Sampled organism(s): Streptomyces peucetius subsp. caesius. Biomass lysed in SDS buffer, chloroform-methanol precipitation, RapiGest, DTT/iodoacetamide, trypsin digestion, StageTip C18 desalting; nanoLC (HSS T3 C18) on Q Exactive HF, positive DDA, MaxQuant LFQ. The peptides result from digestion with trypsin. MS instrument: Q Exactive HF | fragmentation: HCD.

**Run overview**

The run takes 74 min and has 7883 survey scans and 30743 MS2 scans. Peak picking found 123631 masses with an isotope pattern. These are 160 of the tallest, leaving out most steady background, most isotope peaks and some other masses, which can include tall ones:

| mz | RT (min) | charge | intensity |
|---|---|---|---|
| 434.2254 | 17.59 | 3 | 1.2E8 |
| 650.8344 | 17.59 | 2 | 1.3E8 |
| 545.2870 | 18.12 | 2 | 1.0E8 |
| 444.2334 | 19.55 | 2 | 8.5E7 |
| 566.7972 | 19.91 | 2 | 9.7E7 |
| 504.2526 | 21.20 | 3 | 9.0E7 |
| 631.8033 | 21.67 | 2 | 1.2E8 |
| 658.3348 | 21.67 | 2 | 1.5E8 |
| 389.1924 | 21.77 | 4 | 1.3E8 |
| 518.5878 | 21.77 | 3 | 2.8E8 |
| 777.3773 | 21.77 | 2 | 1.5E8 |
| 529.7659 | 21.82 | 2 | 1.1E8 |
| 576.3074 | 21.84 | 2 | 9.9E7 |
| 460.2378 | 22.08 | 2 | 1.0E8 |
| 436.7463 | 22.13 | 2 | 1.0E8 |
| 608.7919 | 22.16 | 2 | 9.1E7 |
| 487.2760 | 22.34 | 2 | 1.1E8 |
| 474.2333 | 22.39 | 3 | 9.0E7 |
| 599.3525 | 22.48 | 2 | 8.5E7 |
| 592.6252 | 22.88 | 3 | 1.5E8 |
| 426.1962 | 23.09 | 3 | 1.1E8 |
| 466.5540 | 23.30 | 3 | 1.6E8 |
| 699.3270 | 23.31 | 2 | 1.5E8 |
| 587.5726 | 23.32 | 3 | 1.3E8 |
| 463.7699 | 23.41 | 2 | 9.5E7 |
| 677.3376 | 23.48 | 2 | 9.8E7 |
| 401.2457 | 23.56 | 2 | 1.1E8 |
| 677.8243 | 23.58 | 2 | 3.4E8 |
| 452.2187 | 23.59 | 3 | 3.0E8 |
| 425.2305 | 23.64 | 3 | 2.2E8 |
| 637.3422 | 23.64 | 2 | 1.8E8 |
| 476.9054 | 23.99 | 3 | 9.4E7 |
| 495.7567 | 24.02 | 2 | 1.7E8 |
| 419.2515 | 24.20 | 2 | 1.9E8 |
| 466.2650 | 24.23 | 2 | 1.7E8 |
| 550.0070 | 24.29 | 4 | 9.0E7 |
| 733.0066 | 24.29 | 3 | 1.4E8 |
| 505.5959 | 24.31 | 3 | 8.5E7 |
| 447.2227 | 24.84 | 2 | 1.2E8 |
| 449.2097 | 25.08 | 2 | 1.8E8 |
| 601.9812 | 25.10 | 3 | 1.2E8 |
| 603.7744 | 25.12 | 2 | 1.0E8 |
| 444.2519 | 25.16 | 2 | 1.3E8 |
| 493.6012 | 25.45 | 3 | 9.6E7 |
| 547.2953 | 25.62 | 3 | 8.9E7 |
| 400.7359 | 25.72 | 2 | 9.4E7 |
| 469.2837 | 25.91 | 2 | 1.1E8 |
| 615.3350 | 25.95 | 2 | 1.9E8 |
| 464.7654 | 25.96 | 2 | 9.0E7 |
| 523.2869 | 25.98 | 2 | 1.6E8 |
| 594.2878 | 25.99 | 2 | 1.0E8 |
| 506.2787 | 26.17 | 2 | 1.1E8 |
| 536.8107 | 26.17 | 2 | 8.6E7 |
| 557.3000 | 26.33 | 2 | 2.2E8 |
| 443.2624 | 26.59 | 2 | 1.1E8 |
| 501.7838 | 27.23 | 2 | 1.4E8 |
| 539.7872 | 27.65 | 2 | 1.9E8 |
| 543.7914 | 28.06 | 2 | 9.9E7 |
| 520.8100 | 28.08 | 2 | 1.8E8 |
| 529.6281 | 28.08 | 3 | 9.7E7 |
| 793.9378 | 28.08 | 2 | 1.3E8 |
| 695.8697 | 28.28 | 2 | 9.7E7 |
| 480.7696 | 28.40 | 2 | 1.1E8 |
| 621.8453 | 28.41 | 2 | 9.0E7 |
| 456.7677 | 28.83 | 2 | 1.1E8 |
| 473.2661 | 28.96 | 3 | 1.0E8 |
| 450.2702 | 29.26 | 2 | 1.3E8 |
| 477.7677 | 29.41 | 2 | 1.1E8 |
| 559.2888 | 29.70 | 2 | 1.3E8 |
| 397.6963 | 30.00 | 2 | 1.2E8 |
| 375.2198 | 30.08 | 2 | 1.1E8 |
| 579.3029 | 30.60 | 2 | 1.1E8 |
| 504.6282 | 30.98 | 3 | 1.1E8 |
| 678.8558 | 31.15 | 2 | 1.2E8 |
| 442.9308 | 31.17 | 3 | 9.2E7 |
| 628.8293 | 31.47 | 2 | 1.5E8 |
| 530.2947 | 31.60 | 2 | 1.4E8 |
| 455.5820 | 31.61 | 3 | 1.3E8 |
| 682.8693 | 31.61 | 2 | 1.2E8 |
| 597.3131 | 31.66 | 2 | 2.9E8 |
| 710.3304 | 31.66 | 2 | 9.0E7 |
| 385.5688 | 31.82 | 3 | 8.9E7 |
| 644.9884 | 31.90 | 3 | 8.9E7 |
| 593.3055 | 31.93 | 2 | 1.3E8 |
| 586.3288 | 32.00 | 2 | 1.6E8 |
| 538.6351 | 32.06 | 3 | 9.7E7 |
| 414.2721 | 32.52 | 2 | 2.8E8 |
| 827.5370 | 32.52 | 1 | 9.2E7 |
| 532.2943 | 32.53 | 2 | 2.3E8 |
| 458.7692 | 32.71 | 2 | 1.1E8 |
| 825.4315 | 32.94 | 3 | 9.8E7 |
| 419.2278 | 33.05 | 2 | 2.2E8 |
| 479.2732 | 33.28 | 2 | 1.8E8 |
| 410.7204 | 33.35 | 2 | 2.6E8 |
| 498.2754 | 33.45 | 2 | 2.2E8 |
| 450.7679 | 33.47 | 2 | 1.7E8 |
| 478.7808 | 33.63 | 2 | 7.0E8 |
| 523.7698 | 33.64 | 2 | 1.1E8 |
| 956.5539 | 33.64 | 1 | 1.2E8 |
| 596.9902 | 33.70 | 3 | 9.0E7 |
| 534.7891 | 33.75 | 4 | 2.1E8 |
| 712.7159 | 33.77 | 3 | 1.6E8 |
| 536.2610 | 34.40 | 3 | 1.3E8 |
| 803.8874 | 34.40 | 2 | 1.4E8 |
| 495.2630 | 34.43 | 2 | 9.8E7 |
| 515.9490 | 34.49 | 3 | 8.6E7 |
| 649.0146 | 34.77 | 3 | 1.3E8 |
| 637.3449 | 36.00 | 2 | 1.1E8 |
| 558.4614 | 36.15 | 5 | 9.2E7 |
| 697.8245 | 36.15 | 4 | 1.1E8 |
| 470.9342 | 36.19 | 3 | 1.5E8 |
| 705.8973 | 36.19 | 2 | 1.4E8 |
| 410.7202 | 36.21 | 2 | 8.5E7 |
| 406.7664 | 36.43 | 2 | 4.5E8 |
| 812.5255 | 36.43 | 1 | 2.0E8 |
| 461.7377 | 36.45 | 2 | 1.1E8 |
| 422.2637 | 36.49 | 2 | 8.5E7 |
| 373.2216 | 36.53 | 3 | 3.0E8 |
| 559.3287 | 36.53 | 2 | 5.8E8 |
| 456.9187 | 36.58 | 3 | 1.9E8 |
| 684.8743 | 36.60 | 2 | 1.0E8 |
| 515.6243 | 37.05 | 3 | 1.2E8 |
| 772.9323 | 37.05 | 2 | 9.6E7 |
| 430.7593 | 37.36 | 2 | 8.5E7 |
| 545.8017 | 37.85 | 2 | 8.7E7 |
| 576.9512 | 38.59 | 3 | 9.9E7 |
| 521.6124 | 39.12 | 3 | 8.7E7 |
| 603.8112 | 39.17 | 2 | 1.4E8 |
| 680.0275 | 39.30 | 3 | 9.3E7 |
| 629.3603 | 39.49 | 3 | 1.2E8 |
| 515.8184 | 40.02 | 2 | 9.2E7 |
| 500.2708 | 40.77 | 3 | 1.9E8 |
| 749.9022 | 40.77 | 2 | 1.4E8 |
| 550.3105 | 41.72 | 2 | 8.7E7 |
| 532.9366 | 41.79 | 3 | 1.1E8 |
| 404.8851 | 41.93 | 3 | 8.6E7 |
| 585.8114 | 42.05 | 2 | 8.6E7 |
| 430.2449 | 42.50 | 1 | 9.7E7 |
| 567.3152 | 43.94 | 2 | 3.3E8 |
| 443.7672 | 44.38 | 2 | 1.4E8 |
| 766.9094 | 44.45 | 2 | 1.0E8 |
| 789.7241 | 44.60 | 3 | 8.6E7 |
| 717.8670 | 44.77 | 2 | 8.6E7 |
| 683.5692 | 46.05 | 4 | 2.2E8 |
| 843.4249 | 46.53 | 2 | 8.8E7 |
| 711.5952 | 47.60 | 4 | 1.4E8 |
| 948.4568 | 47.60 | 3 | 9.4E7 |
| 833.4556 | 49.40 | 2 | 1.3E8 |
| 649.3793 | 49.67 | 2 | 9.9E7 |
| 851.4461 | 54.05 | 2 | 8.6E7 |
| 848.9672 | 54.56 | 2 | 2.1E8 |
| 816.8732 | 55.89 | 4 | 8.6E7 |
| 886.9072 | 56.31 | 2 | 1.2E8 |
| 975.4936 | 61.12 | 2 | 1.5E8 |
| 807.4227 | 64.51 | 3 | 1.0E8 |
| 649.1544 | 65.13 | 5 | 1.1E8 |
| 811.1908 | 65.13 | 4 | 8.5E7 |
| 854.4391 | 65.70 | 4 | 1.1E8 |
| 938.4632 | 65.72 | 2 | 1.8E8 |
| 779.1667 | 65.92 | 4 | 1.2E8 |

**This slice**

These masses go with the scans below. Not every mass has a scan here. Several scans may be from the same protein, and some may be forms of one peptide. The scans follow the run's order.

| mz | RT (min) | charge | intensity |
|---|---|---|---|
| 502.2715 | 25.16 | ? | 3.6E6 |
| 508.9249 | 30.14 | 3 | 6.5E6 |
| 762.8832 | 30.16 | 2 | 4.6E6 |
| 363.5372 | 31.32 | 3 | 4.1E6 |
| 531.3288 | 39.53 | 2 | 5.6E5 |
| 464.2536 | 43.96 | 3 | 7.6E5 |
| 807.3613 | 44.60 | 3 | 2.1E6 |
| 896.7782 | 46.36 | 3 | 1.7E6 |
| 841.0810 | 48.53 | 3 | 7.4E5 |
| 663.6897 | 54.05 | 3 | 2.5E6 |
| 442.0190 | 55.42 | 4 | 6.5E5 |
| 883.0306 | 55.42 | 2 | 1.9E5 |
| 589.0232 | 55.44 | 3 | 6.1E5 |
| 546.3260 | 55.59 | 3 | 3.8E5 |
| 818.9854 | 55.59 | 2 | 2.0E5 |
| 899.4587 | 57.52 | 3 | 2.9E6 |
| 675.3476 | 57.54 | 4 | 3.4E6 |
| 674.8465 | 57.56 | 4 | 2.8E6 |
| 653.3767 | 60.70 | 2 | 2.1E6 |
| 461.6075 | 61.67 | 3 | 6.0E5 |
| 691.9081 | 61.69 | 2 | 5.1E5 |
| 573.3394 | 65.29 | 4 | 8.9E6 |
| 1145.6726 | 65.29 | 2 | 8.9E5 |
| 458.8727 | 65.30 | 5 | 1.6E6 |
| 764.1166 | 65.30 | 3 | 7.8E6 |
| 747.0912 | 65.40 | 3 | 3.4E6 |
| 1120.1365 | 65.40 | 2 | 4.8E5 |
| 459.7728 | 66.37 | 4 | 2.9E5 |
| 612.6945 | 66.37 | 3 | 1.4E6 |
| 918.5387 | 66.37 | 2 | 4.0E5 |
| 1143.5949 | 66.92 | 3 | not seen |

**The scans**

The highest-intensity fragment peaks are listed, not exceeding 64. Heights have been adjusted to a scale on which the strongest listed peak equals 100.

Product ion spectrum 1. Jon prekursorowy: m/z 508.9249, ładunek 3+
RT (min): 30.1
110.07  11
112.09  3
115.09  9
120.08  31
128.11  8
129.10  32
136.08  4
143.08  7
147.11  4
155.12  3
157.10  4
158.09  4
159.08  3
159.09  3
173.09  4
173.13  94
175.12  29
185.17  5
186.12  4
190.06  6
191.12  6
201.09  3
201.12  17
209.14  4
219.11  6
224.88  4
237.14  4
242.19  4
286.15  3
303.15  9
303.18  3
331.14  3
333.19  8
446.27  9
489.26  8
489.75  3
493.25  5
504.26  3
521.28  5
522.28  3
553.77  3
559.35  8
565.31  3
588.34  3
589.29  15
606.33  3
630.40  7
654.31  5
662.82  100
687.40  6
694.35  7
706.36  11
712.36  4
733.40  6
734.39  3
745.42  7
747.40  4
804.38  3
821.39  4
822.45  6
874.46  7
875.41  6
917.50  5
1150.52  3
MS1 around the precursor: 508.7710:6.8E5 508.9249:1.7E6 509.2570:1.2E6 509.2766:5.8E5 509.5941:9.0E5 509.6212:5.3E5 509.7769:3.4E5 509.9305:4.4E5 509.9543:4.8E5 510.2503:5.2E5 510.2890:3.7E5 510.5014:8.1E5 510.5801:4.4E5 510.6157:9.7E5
First choice: TVFAERDGQAFQR 0.99
Fragment matches:
* 112.09 = imm(R-NH3)
* 120.08 = imm(F)
* 158.09 = y1-NH3
* 173.09 = int. AE-CO
* 173.13 = a2
* 175.12 = y1
* 191.12 = int. FA-CO
* 201.09 = int. AE
* 201.12 = b2
* 219.11 = int. FA
* 286.15 = y2-NH3
* 303.18 = y2
* 504.26 = y4-NH3
* 521.28 = y4
* 553.77 = y9++
* 589.29 = y10++
* 654.31 = y11-NH3++
* 662.82 = y11++
* 706.36 = y6
* 712.36 = y12++
* 804.38 = y7-NH3
* 821.39 = y7
Likely co-fragmented peptide: HVQQLVKENYLR (3+), giving b2 237.14, b4 493.25, y4 565.31, b5 606.33, y5 694.35, y6 822.45

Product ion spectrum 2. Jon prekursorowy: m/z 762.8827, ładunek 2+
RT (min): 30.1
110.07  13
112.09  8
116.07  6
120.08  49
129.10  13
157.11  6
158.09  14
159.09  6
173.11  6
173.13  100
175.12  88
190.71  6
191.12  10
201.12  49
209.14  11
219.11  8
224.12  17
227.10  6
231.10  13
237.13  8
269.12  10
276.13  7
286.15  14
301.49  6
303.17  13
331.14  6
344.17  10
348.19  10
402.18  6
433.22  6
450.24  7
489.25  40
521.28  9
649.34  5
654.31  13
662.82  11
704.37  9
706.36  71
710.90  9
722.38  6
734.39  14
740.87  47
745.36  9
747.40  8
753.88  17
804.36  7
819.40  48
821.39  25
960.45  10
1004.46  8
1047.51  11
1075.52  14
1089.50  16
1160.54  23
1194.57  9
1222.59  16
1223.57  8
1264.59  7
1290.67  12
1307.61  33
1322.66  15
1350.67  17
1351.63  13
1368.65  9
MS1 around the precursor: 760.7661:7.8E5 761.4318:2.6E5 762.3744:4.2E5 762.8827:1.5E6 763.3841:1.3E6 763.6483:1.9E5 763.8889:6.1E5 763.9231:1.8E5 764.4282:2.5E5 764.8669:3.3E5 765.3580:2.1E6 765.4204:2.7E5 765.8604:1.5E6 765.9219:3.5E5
The same neutral mass as scan 1, at another charge and at about the same time. The peaks in common include scan 1's b2, y1, y2, y4, y6, y7 and y11++.
First choice: TVFAERDGQAFQR 0.99
Fragment matches:
* 112.09 = imm(R-NH3)
* 120.08 = imm(F)
* 157.11 = y1-H2O
* 158.09 = y1-NH3
* 173.13 = a2
* 175.12 = y1
* 191.12 = int. FA-CO
* 201.12 = b2
* 219.11 = int. FA
* 276.13 = int. FQ
* 286.15 = y2-NH3
* 303.17 = y2
* 344.17 = b6-NH3++
* 348.19 = b3
* 433.22 = y3-NH3
* 450.24 = y3
* 489.25 = y8++
* 521.28 = y4
* 649.34 = y5
* 654.31 = y11-NH3++
* 662.82 = y11++
* 704.37 = b6
* 706.36 = y6
* 753.88 = p-H2O++
* 804.36 = y7-NH3
* 819.40 = b7
* 821.39 = y7
* 960.45 = y8-NH3
* 1004.46 = b9
* 1075.52 = b10
* 1089.50 = y9-NH3
* 1160.54 = y10-NH3
* 1222.59 = b11
* 1307.61 = y11-NH3
* 1350.67 = b12

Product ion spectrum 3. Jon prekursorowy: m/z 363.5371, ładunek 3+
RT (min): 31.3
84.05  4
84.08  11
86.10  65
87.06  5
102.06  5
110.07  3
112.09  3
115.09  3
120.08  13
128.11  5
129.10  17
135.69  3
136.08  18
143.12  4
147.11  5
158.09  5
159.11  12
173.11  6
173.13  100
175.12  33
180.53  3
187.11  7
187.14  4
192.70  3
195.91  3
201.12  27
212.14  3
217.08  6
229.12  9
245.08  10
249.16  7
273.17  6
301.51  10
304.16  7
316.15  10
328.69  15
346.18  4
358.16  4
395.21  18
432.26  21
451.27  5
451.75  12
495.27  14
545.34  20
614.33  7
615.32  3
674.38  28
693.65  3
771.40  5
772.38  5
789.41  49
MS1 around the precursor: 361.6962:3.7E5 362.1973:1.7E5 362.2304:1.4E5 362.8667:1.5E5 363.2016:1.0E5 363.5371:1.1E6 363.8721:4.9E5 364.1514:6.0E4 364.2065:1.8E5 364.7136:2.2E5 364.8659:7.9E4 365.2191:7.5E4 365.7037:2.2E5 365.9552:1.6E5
First choice: VSLDELKER 0.99
Fragment matches:
* 84.05 = imm(E-H2O)
* 84.08 = imm(K-NH3)
* 86.10 = imm(L/I)
* 102.06 = imm(E)
* 112.09 = imm(R-NH3)
* 158.09 = y1-NH3
* 159.11 = a2
* 173.13 = int. SL-CO
* 175.12 = y1
* 187.11 = b2
* 201.12 = int. SL
* 217.08 = int. DE-CO
* 229.12 = int. LD
* 245.08 = int. DE
* 273.17 = y4++
* 304.16 = y2
* 316.15 = int. SLD
* 328.69 = y5-H2O++
* 358.16 = int. LDE
* 395.21 = y6++
* 432.26 = y3
* 451.75 = y7++
* 495.27 = y8++
* 545.34 = y4
* 674.38 = y5
* 771.40 = y6-H2O
* 772.38 = y6-NH3
* 789.41 = y6

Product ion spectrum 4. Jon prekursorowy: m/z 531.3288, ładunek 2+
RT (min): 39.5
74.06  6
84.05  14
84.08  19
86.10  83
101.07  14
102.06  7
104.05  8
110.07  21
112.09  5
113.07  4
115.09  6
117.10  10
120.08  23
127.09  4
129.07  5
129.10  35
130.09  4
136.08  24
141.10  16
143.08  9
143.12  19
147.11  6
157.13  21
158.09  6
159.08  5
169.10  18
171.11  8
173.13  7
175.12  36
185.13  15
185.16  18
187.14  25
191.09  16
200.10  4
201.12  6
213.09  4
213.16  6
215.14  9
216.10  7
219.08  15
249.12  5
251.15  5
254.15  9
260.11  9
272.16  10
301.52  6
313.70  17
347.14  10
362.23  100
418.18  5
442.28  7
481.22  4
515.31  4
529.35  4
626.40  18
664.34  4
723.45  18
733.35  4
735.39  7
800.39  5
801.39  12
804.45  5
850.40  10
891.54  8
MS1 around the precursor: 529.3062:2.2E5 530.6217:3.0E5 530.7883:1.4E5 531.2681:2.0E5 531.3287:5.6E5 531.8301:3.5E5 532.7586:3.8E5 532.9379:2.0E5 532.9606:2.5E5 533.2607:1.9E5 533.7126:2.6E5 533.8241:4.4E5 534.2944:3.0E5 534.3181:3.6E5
First choice: AVPAPPALVAR 0.99
Fragment matches:
* 86.10 = imm(L/I)
* 112.09 = imm(R-NH3)
* 143.12 = a2
* 158.09 = y1-NH3
* 171.11 = b2
* 175.12 = y1
* 313.70 = y6++
* 362.23 = y7++
* 529.35 = y5
* 626.40 = y6
* 723.45 = y7
* 891.54 = y9

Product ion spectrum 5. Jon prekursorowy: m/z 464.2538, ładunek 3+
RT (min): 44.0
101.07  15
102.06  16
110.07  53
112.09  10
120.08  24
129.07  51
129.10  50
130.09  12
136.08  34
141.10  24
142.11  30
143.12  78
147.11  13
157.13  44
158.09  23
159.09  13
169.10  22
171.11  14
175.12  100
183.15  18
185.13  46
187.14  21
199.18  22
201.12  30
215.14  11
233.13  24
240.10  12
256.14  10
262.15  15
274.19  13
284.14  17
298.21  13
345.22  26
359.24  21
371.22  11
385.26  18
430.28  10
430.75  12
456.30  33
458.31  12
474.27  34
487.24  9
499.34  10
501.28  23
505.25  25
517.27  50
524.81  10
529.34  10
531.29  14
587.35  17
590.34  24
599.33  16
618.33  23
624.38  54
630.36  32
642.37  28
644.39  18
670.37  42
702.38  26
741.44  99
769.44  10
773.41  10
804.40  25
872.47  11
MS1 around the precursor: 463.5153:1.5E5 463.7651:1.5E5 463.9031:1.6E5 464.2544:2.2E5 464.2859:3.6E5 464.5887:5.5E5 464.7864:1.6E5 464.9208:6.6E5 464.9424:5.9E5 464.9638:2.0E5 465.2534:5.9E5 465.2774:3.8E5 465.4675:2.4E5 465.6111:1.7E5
First choice: RFGGSLADLEAVR 0.99
Fragment matches:
* 102.06 = imm(E)
* 112.09 = imm(R-NH3)
* 120.08 = imm(F)
* 158.09 = y1-NH3
* 175.12 = y1
* 274.19 = y2
* 345.22 = y3
* 474.27 = y4
* 487.24 = b5-H2O
* 505.25 = b5
* 587.35 = y5
* 590.34 = a6
* 618.33 = b6
* 702.38 = y6
* 773.41 = y7
* 804.40 = b8

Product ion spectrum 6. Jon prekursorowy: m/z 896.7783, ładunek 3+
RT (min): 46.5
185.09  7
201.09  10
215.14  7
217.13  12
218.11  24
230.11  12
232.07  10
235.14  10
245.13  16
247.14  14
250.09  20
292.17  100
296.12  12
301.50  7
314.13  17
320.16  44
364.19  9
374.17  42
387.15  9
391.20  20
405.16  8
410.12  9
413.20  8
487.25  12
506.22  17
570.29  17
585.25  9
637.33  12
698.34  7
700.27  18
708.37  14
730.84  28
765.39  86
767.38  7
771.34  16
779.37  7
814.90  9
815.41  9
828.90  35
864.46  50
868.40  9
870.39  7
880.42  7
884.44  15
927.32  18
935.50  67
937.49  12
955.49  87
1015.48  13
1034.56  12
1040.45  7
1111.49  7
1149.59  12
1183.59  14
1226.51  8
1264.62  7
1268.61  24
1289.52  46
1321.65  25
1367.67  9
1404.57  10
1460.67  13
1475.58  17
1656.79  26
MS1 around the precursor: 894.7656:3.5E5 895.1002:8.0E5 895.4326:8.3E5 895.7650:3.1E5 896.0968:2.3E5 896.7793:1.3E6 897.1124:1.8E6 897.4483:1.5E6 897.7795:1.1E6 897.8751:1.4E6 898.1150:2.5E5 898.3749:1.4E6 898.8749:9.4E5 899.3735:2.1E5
First choice: IEQERDLAPSEVGDDVAVGAYVAER 0.99
Fragment matches:
* 185.09 = int. PS
* 201.09 = int. AE
* 215.14 = a2
* 296.12 = int. PSE-H2O
* 314.13 = int. PSE
* 320.16 = b5-NH3++
* 387.15 = int. EQE
* 391.20 = int. VGAY
* 413.20 = int. PSEV
* 570.29 = b10++
* 585.25 = int. PSEVGD
* 637.33 = y5
* 708.37 = y6
* 765.39 = y7
* 864.46 = y8
* 884.44 = b7
* 935.50 = y9
* 955.49 = b8
* 1034.56 = y10
* 1149.59 = y11
* 1264.62 = y12
* 1268.61 = b11
* 1321.65 = y13
* 1367.67 = b12

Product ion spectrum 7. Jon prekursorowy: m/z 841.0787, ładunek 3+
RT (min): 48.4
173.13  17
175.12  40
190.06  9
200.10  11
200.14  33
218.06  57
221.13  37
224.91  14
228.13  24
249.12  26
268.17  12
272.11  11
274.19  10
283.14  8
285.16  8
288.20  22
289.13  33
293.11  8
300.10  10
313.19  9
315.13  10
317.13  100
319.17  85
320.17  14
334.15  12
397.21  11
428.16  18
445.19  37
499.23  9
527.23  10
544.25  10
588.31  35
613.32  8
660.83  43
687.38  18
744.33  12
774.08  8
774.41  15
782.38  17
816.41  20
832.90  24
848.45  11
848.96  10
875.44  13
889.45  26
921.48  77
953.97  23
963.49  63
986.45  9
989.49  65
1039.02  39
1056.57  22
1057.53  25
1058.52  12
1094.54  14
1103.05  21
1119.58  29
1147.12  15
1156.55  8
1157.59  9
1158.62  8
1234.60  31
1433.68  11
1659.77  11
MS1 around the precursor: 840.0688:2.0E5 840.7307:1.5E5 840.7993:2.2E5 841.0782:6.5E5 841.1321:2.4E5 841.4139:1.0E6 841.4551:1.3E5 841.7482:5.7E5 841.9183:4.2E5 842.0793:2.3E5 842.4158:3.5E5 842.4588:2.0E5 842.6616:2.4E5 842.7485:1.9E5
First choice: no confident match

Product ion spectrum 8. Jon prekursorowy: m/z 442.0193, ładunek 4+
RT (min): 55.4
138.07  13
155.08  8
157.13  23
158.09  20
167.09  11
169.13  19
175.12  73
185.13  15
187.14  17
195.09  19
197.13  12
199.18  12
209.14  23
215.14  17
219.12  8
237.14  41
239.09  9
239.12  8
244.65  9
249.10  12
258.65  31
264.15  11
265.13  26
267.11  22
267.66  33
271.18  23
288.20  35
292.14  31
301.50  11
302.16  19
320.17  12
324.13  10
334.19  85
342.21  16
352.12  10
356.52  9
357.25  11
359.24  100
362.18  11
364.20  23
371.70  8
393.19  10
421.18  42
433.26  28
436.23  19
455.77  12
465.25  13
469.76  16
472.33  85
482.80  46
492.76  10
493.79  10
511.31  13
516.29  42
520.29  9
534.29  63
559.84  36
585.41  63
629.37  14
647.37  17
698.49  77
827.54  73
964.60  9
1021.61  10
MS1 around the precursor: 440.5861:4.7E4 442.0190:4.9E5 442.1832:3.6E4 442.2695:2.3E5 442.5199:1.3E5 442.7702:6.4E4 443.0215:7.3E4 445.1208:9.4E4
First choice: PVHVTLPGHELLLALR 0.99
Fragment matches:
* 155.08 = int. PG
* 157.13 = int. LA-CO
* 158.09 = y1-NH3
* 167.09 = int. GH-CO
* 169.13 = a2
* 175.12 = y1
* 185.13 = int. LA
* 187.14 = int. TL-CO
* 195.09 = int. GH
* 197.13 = b2
* 209.14 = int. VH-CO
* 215.14 = int. TL
* 237.14 = int. VH
* 249.10 = int. HE-H2O
* 258.65 = b5-H2O++
* 267.11 = int. HE
* 267.66 = b5++
* 271.18 = y2-NH3
* 288.20 = y2
* 292.14 = int. PGH
* 324.13 = int. GHE
* 334.19 = b3
* 342.21 = y3-NH3
* 356.52 = b10+++
* 359.24 = y3
* 421.18 = int. PGHE
* 469.76 = b9++
* 472.33 = y4
* 482.80 = y8++
* 511.31 = y9++
* 516.29 = b5-H2O
* 534.29 = b10++
* 559.84 = y10++
* 585.41 = y5
* 629.37 = b6-H2O
* 647.37 = b12++
* 698.49 = y6
* 827.54 = y7
* 964.60 = y8
* 1021.61 = y9

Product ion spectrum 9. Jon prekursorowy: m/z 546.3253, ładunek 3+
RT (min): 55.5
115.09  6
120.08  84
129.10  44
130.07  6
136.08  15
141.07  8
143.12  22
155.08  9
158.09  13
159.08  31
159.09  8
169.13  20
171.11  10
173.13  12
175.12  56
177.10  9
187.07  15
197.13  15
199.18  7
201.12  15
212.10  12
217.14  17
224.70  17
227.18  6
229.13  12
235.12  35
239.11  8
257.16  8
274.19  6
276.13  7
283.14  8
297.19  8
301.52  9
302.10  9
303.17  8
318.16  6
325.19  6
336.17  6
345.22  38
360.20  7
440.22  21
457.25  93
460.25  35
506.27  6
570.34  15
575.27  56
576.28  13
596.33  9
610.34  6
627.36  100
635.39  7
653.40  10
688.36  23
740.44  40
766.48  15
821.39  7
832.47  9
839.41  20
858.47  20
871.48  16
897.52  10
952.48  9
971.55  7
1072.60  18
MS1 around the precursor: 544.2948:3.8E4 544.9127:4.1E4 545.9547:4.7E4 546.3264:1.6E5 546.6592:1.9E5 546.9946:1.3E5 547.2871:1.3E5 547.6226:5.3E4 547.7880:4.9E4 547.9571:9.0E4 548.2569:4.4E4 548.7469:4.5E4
First choice: LKAGPVSIMLGLPNAR 0.98
Fragment matches:
* 158.09 = y1-NH3
* 175.12 = y1
* 229.13 = y4++
* 257.16 = int. KAG
* 283.14 = int. PNA
* 325.19 = int. LPN
* 360.20 = y3
* 440.22 = y4-NH3
* 457.25 = y4
* 570.34 = y5
* 610.34 = y6-NH3
* 627.36 = y6
* 635.39 = b7-H2O
* 653.40 = b7
* 740.44 = y7
* 766.48 = b8
* 871.48 = y8
* 897.52 = b9
Likely co-fragmented peptide: DAFPHTIGLLDDAVR (3+), giving b2 187.07, y2 274.19, y3 345.22, y4 460.25, y6 688.36, b8 839.41, y8 858.47, y9 971.55, y10 1072.60

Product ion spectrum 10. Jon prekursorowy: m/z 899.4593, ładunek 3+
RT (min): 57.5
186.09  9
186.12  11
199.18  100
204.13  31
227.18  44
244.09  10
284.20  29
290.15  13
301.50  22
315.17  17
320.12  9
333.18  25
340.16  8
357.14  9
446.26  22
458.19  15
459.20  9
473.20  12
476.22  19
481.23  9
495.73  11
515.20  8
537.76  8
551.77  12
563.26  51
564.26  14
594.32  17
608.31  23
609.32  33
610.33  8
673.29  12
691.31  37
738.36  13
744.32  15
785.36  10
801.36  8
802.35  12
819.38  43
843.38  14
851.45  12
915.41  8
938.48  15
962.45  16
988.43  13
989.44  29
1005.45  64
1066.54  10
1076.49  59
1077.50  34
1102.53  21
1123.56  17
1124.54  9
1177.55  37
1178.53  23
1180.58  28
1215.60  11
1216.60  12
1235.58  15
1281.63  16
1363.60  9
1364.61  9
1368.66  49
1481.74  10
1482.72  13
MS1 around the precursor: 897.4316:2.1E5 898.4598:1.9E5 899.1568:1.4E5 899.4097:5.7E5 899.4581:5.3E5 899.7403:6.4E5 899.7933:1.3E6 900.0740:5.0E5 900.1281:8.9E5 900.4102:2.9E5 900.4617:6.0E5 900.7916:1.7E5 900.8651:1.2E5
First choice: ILGFDEKAFGHISTGGGASLEYLEGK 0.99
Fragment matches:
* 186.09 = int. GGA
* 186.12 = y2-H2O
* 199.18 = a2
* 204.13 = y2
* 227.18 = b2
* 284.20 = b3
* 315.17 = y3-H2O
* 320.12 = int. GFD
* 333.18 = y3
* 446.26 = y4
* 608.31 = b11++
* 609.32 = y5
* 738.36 = y6
* 851.45 = y7
* 938.48 = y8
* 1066.54 = y10
* 1123.56 = y11
* 1124.54 = y22-H2O++
* 1180.58 = y12
* 1215.60 = b11
* 1216.60 = b11 13C
* 1281.63 = y13
* 1368.66 = y14
* 1481.74 = y15

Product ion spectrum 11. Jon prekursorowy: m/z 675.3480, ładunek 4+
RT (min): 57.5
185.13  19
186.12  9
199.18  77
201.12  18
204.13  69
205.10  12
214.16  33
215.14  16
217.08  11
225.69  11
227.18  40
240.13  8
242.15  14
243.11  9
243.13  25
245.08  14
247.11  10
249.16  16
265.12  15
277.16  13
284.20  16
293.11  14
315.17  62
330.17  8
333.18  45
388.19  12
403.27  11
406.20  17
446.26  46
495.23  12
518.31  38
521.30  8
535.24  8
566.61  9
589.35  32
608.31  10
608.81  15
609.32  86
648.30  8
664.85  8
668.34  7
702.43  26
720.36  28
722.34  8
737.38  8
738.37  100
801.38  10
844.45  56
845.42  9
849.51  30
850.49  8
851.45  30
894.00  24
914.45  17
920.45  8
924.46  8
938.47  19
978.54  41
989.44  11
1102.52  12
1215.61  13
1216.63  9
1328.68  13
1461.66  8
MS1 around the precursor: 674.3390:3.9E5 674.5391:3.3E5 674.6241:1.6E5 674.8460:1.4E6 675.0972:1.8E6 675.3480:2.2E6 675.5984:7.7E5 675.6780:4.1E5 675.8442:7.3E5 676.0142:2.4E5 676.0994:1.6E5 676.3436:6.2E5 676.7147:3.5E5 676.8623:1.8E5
First choice: ILGFDEKAFGHISTGGGASLEYLEGK selected as M+2 0.90
Fragment matches:
* 186.12 = y2-H2O
* 199.18 = a2
* 201.12 = int. IS
* 204.13 = y2
* 205.10 = int. GF
* 215.14 = int. LE-CO
* 217.08 = int. DE-CO
* 227.18 = b2
* 243.11 = int. GGGA
* 243.13 = int. LE
* 245.08 = int. DE
* 249.16 = int. YL-CO
* 265.12 = int. EY-CO
* 277.16 = int. YL
* 284.20 = b3
* 293.11 = int. EY
* 315.17 = y3-H2O
* 330.17 = int. SLE
* 333.18 = y3
* 388.19 = int. LEY-H2O
* 406.20 = int. LEY
* 446.26 = y4
* 535.24 = int. EYLE
* 608.31 = b11++
* 608.81 = b11++ 13C
* 609.32 = y5
* 664.85 = b12++
* 720.36 = y6-H2O
* 738.37 = y6
* 851.45 = y7
* 914.45 = b19-H2O++
* 1215.61 = b11

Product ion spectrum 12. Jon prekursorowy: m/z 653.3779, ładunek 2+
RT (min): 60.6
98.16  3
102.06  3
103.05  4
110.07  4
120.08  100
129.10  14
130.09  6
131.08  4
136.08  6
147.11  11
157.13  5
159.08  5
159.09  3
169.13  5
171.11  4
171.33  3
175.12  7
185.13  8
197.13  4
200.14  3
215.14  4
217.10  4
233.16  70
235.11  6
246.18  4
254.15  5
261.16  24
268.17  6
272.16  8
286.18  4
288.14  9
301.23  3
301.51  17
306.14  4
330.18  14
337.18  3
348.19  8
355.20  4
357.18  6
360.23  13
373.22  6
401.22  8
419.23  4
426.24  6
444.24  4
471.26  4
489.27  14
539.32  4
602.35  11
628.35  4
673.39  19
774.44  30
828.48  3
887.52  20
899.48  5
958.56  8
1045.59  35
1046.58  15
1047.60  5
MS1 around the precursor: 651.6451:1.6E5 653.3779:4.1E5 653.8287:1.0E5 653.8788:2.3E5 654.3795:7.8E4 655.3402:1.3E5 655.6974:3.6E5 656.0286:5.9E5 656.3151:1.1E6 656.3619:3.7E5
First choice: LFSALTALENVK 0.99
Fragment matches:
* 102.06 = imm(E)
* 120.08 = imm(F)
* 129.10 = y1-H2O
* 130.09 = y1-NH3
* 131.08 = int. SA-CO
* 147.11 = y1
* 157.13 = int. AL-CO
* 159.08 = int. SA
* 185.13 = int. AL
* 197.13 = int. LT-H2O
* 215.14 = int. LT
* 217.10 = int. FS-H2O
* 233.16 = a2
* 235.11 = int. FS
* 246.18 = y2
* 254.15 = int. SAL-H2O
* 261.16 = b2
* 268.17 = int. ALT-H2O
* 272.16 = int. SAL
* 286.18 = int. ALT
* 288.14 = int. FSA-H2O
* 306.14 = int. FSA
* 330.18 = b3-H2O
* 348.19 = b3
* 357.18 = int. LEN
* 360.23 = y3
* 401.22 = b4-H2O
* 419.23 = b4
* 471.26 = y4-H2O
* 489.27 = y4
* 602.35 = y5
* 673.39 = y6
* 774.44 = y7
* 887.52 = y8
* 958.56 = y9
* 1045.59 = y10

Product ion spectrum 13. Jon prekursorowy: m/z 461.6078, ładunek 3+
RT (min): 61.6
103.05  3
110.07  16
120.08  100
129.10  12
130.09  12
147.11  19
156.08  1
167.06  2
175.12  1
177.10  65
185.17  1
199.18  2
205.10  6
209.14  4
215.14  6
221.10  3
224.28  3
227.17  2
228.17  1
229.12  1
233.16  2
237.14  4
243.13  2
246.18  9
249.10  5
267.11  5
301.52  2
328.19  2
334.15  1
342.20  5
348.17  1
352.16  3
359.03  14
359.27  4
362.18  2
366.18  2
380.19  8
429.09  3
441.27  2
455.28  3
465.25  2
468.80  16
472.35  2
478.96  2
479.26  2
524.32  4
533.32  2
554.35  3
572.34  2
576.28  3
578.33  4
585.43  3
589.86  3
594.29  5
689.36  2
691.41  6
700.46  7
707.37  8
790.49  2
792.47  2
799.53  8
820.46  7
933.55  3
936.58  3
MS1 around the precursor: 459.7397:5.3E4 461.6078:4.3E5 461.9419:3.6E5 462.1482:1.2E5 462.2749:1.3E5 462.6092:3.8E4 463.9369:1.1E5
First choice: GFLEHVDLLLVK 0.99
Fragment matches:
* 110.07 = imm(H)
* 120.08 = imm(F)
* 129.10 = y1-H2O
* 130.09 = y1-NH3
* 147.11 = y1
* 177.10 = a2
* 199.18 = int. LL-CO
* 205.10 = b2
* 209.14 = int. HV-CO
* 215.14 = int. LE-CO
* 227.17 = int. LL
* 228.17 = y2-H2O
* 229.12 = int. DL
* 237.14 = int. HV
* 243.13 = int. LE
* 246.18 = y2
* 249.10 = int. EH-H2O
* 267.11 = int. EH
* 328.19 = int. VDL
* 342.20 = int. DLL
* 348.17 = int. EHV-H2O
* 352.16 = int. HVD
* 359.27 = y3
* 362.18 = int. LEH-H2O
* 366.18 = int. EHV
* 380.19 = int. LEH
* 441.27 = int. VDLL
* 455.28 = int. DLLL
* 465.25 = int. HVDL
* 468.80 = y8++
* 472.35 = y4
* 479.26 = int. LEHV
* 524.32 = y9-H2O++
* 533.32 = y9++
* 585.43 = y5
* 589.86 = y10++
* 700.46 = y6
* 799.53 = y7
* 936.58 = y8

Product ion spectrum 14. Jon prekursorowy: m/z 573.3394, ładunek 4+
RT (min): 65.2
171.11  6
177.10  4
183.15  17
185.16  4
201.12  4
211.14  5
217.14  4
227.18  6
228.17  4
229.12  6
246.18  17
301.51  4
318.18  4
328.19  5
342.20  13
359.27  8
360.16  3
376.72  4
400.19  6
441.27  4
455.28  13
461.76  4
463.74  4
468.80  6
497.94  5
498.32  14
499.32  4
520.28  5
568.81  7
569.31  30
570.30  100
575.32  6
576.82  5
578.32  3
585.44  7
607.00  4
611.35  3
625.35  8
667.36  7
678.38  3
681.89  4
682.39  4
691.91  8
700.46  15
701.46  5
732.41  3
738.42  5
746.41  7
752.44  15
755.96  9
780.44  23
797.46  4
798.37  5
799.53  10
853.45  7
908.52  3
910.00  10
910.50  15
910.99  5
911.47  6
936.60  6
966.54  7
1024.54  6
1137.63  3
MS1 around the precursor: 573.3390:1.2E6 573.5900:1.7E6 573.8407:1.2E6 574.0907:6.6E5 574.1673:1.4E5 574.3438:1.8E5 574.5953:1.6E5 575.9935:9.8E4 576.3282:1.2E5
Against scan 13, this peptide measures about 907.53 Da heavier. Shared peaks include scan 13's y2, y3, y5, y6, y7, y8 and y8++.
First choice: AVQRDPLKGFLEHVDLLLVK 0.99
Fragment matches:
* 171.11 = b2
* 183.15 = int. PL-CO
* 201.12 = int. DL-CO
* 211.14 = int. PL
* 227.18 = int. LL
* 228.17 = y2-H2O
* 229.12 = int. DL
* 246.18 = y2
* 318.18 = int. GFL
* 328.19 = int. VDL
* 342.20 = int. DLL
* 359.27 = y3
* 400.19 = int. QRD
* 441.27 = int. VDLL
* 455.28 = b4
* 468.80 = y8++
* 497.94 = b13+++
* 569.31 = b15+++
* 570.30 = b5
* 585.44 = y5
* 607.00 = b16+++
* 667.36 = b6
* 682.39 = b18+++
* 691.91 = y12++
* 700.46 = y6
* 746.41 = b13++
* 752.44 = a7
* 755.96 = y13++
* 780.44 = b7
* 799.53 = y7
* 853.45 = b15++
* 908.52 = b8
* 910.00 = b16++
* 910.50 = b16++ 13C
* 936.60 = y8
* 966.54 = b17++

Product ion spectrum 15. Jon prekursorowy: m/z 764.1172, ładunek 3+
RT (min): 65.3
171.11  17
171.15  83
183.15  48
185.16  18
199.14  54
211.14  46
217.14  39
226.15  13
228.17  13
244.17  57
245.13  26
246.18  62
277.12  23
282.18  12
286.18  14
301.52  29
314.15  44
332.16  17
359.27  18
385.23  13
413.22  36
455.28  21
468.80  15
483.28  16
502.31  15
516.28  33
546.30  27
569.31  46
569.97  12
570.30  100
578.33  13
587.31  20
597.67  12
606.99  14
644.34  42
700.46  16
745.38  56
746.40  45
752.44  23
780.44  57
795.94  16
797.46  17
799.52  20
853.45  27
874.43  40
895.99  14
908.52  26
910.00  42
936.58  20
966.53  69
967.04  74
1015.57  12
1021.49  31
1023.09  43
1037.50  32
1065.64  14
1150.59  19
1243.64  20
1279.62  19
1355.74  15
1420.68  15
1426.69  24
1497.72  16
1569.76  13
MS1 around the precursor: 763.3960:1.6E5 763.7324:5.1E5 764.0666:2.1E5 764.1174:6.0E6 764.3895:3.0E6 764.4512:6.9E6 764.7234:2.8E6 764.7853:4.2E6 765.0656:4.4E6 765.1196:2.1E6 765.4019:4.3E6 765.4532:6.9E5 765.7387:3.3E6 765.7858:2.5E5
The same neutral mass as scan 14, in a different charge state and at about the same time. The peaks in common include that scan's b16++, b17++, y2, y3, y6, y7, y8 and y8++.
First choice: AVQRDPLKGFLEHVDLLLVK 0.99
Fragment matches:
* 171.11 = b2
* 228.17 = y2-H2O
* 246.18 = y2
* 359.27 = y3
* 455.28 = b4
* 468.80 = y8++
* 483.28 = b9++
* 570.30 = b5
* 700.46 = y6
* 746.40 = b13++
* 752.44 = a7
* 780.44 = b7
* 795.94 = b14++
* 799.52 = y7
* 853.45 = b15++
* 908.52 = b8
* 910.00 = b16++
* 936.58 = y8
* 966.53 = b17++
* 1023.09 = b18++
* 1065.64 = y9

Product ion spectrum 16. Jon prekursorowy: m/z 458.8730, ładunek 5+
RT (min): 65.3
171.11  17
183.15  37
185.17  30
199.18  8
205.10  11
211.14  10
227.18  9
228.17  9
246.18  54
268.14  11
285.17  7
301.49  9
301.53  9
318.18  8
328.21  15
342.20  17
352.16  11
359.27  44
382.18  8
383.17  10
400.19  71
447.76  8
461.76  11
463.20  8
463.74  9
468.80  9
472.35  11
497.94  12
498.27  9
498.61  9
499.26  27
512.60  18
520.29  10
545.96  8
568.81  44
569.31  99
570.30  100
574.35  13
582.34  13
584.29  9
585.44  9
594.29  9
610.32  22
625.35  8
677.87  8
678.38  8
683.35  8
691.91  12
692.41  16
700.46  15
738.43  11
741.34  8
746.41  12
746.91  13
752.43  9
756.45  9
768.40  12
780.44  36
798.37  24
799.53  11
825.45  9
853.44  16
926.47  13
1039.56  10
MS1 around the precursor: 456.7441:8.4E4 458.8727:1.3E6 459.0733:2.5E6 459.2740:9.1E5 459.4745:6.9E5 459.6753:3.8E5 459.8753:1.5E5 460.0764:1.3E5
Same neutral mass as scan 14, in a different charge state and at about the same time. Recurring here: that scan's b15+++, y2, y3, y5, y6, y7, y8++ and y12++.
First choice: AVQRDPLKGFLEHVDLLLVK 0.99
Fragment matches:
* 171.11 = b2
* 183.15 = int. PL-CO
* 199.18 = int. LL-CO
* 205.10 = int. GF
* 211.14 = int. PL
* 227.18 = int. LL
* 228.17 = y2-H2O
* 246.18 = y2
* 285.17 = int. QR
* 318.18 = int. GFL
* 342.20 = int. DLL
* 352.16 = int. HVD
* 359.27 = y3
* 400.19 = int. QRD
* 468.80 = y8++
* 472.35 = y4
* 497.94 = b13+++
* 499.26 = int. VQRD
* 569.31 = b15+++
* 570.30 = b5
* 574.35 = y15+++
* 585.44 = y5
* 677.87 = b12++
* 678.38 = b12++ 13C
* 691.91 = y12++
* 692.41 = y12++ 13C
* 700.46 = y6
* 746.41 = b13++
* 746.91 = b13++ 13C
* 780.44 = b7
* 799.53 = y7
* 853.44 = b15++

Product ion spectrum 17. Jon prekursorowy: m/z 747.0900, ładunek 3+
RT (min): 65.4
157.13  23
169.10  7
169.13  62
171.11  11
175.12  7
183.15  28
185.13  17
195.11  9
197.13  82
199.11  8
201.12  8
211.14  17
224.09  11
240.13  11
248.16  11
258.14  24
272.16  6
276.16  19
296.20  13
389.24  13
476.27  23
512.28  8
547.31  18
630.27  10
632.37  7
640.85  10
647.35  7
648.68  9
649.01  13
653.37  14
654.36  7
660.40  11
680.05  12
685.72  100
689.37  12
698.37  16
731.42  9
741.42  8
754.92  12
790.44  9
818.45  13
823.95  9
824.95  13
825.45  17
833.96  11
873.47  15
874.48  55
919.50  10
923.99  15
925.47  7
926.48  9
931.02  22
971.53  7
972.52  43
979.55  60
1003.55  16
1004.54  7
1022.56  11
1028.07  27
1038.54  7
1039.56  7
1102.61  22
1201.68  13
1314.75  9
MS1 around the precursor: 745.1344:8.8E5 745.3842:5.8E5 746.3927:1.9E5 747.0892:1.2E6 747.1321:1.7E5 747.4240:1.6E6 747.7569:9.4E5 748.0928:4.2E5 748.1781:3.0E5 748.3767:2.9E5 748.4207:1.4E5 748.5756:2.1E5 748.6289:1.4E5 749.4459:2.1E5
First choice: IAPPLTISREELTSALASLEK 0.99
Fragment matches:
* 157.13 = a2
* 185.13 = b2
* 258.14 = y2-H2O
* 272.16 = int. SAL
* 276.16 = y2
* 389.24 = y3
* 476.27 = y4
* 547.31 = y5
* 653.37 = y18+++
* 660.40 = y6
* 685.72 = y19+++
* 731.42 = y7
* 741.42 = p-NH3+++
* 754.92 = b14++
* 790.44 = b15++
* 818.45 = y8
* 823.95 = y15++
* 874.48 = y16++
* 919.50 = y9
* 931.02 = y17++
* 979.55 = y18++
* 1028.07 = y19++

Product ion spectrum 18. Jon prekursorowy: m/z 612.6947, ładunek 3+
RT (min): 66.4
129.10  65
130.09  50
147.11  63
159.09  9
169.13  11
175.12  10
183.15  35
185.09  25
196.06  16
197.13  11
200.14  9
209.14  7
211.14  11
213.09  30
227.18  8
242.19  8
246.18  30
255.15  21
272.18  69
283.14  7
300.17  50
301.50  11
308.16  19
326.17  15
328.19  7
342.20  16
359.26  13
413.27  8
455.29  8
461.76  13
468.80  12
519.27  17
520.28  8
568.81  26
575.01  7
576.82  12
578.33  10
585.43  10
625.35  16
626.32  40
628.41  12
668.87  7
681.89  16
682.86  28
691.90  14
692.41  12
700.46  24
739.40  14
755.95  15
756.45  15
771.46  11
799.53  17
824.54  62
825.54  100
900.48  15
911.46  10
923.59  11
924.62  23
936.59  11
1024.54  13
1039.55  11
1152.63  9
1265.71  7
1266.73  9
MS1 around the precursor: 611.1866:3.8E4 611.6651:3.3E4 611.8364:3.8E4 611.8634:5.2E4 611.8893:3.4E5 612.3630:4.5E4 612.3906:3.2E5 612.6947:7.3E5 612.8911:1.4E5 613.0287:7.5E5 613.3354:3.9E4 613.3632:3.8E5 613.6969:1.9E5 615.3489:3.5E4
Relative to scan 13, this peptide measures about 453.26 Da heavier. Recurring here: that scan's y1, y2, y3, y5, y6, y7, y8 and y8++.
First choice: DPLKGFLEHVDLLLVK 0.99
Fragment matches:
* 129.10 = y1-H2O
* 130.09 = y1-NH3
* 147.11 = y1
* 185.09 = a2
* 213.09 = b2
* 246.18 = y2
* 308.16 = b3-H2O
* 326.17 = b3
* 328.19 = int. VDL
* 342.20 = int. DLL
* 359.26 = y3
* 455.29 = int. DLLL
* 468.80 = y8++
* 519.27 = b9++
* 568.81 = b10++
* 585.43 = y5
* 626.32 = b11++
* 682.86 = b12++
* 691.90 = y12++
* 700.46 = y6
* 739.40 = b13++
* 755.95 = y13++
* 756.45 = y13++ 13C
* 799.53 = y7
* 900.48 = b8
* 936.59 = y8

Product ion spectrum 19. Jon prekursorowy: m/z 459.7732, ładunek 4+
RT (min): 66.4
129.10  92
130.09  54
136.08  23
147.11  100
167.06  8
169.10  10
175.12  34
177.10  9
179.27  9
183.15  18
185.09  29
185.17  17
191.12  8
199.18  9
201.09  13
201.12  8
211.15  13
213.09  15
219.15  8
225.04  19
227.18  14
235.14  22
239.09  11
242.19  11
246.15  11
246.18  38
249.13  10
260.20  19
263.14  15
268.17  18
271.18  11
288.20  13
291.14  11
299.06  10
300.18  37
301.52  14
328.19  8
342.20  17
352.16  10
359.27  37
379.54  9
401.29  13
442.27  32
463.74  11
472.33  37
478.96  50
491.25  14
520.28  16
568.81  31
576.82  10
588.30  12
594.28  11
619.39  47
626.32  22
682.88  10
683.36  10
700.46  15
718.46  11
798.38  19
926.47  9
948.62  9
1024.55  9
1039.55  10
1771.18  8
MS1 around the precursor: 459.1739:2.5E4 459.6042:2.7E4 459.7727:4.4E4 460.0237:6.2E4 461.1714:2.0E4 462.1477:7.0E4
The same neutral mass as scan 18, at another charge and at about the same time. Shared peaks include scan 18's b2, b10++, b11++, y1, y2, y3 and y6.
First choice: DPLKGFLEHVDLLLVK 0.90
Fragment matches:
* 129.10 = y1-H2O
* 130.09 = y1-NH3
* 147.11 = y1
* 185.09 = a2
* 213.09 = b2
* 246.18 = y2
* 328.19 = int. VDL
* 342.20 = int. DLL
* 352.16 = int. HVD
* 359.27 = y3
* 379.54 = b10+++
* 568.81 = b10++
* 626.32 = b11++
* 700.46 = y6

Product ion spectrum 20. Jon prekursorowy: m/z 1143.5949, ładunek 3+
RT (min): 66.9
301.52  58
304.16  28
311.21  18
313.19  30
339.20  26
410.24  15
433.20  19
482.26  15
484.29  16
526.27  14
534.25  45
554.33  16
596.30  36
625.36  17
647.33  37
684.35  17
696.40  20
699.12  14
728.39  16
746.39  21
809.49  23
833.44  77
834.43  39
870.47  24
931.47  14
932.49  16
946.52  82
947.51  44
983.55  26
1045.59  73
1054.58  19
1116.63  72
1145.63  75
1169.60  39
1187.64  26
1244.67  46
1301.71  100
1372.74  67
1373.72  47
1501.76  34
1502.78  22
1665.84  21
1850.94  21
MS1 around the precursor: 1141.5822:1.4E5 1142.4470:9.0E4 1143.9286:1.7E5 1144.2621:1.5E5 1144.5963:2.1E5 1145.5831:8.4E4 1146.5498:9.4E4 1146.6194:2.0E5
First choice: SSPSKGALAAIADPAGLAADYEAGGAAVISVLTEER 0.99
Fragment matches:
* 304.16 = y2
* 313.19 = int. PSK
* 339.20 = int. PAGL
* 410.24 = int. PAGLA
* 433.20 = y3
* 526.27 = b6-H2O
* 534.25 = y4
* 554.33 = int. PSKGAL
* 647.33 = y5
* 728.39 = b8
* 746.39 = y6
* 833.44 = y7
* 870.47 = b10
* 946.52 = y8
* 983.55 = b11
* 1045.59 = y9
* 1054.58 = b12
* 1116.63 = y10
* 1169.60 = b13
* 1187.64 = y11
* 1244.67 = y12
* 1301.71 = y13
* 1372.74 = y14
* 1501.76 = y15
* 1850.94 = y18

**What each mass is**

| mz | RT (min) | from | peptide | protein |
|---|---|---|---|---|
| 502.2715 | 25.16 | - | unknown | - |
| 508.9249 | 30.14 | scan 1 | TVFAERDGQAFQR | - |
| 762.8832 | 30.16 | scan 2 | TVFAERDGQAFQR | - |
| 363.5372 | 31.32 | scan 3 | VSLDELKER | trpC |
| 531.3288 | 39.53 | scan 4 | AVPAPPALVAR | - |
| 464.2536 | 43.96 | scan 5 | RFGGSLADLEAVR | trpC |
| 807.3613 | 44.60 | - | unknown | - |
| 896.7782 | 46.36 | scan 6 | IEQERDLAPSEVGDDVAVGAYVAER | - |
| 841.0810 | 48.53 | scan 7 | unknown | - |
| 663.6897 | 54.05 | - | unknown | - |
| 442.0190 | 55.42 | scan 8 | PVHVTLPGHELLLALR | rplY |
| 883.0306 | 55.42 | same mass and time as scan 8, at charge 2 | PVHVTLPGHELLLALR | rplY |
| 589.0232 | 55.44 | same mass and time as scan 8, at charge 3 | PVHVTLPGHELLLALR | rplY |
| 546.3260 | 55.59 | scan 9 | LKAGPVSIMLGLPNAR | ATP-binding cassette domain-containing protein (A0ABY6I3I9) |
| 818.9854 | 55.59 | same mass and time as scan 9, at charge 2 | LKAGPVSIMLGLPNAR | ATP-binding cassette domain-containing protein (A0ABY6I3I9) |
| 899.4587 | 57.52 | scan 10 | ILGFDEKAFGHISTGGGASLEYLEGK | - |
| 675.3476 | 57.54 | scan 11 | ILGFDEKAFGHISTGGGASLEYLEGK selected as M+2 | - |
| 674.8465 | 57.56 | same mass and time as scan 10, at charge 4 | ILGFDEKAFGHISTGGGASLEYLEGK | - |
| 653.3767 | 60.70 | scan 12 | LFSALTALENVK | ATP-binding cassette domain-containing protein (A0ABY6I3I9) |
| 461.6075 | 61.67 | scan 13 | GFLEHVDLLLVK | rplY |
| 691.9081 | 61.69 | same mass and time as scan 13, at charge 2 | GFLEHVDLLLVK | rplY |
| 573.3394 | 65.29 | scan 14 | AVQRDPLKGFLEHVDLLLVK | rplY |
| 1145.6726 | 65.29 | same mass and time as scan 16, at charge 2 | AVQRDPLKGFLEHVDLLLVK | rplY |
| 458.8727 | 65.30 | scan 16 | AVQRDPLKGFLEHVDLLLVK | rplY |
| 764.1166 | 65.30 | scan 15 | AVQRDPLKGFLEHVDLLLVK | rplY |
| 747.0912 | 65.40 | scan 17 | IAPPLTISREELTSALASLEK | - |
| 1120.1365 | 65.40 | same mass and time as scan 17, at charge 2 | IAPPLTISREELTSALASLEK | - |
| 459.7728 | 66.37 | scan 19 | DPLKGFLEHVDLLLVK | rplY |
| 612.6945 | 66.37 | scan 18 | DPLKGFLEHVDLLLVK | rplY |
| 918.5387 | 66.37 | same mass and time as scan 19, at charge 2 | DPLKGFLEHVDLLLVK | rplY |
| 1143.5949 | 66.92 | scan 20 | SSPSKGALAAIADPAGLAADYEAGGAAVISVLTEER | trpC |

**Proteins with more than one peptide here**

- Scans 3, 5 and 20: 3 peptides of Indole-3-glycerol phosphate synthase (trpC, A0ABY6I6V4). These scans cover residues 22-30 and 58-106 of its 269 residues.
- Scans 8, 13, 14, 15, 16, 18 and 19: 4 peptides of Large ribosomal subunit protein bL25 (rplY, A0ABY6I6D6). These scans cover residues 39-54 and 75-94 of its 198 residues.
- Scans 9 and 12: 2 peptides of ATP-binding cassette domain-containing protein (OGH68_08660, A0ABY6I3I9). These scans cover residues 114-125 and 132-147 of its 348 residues.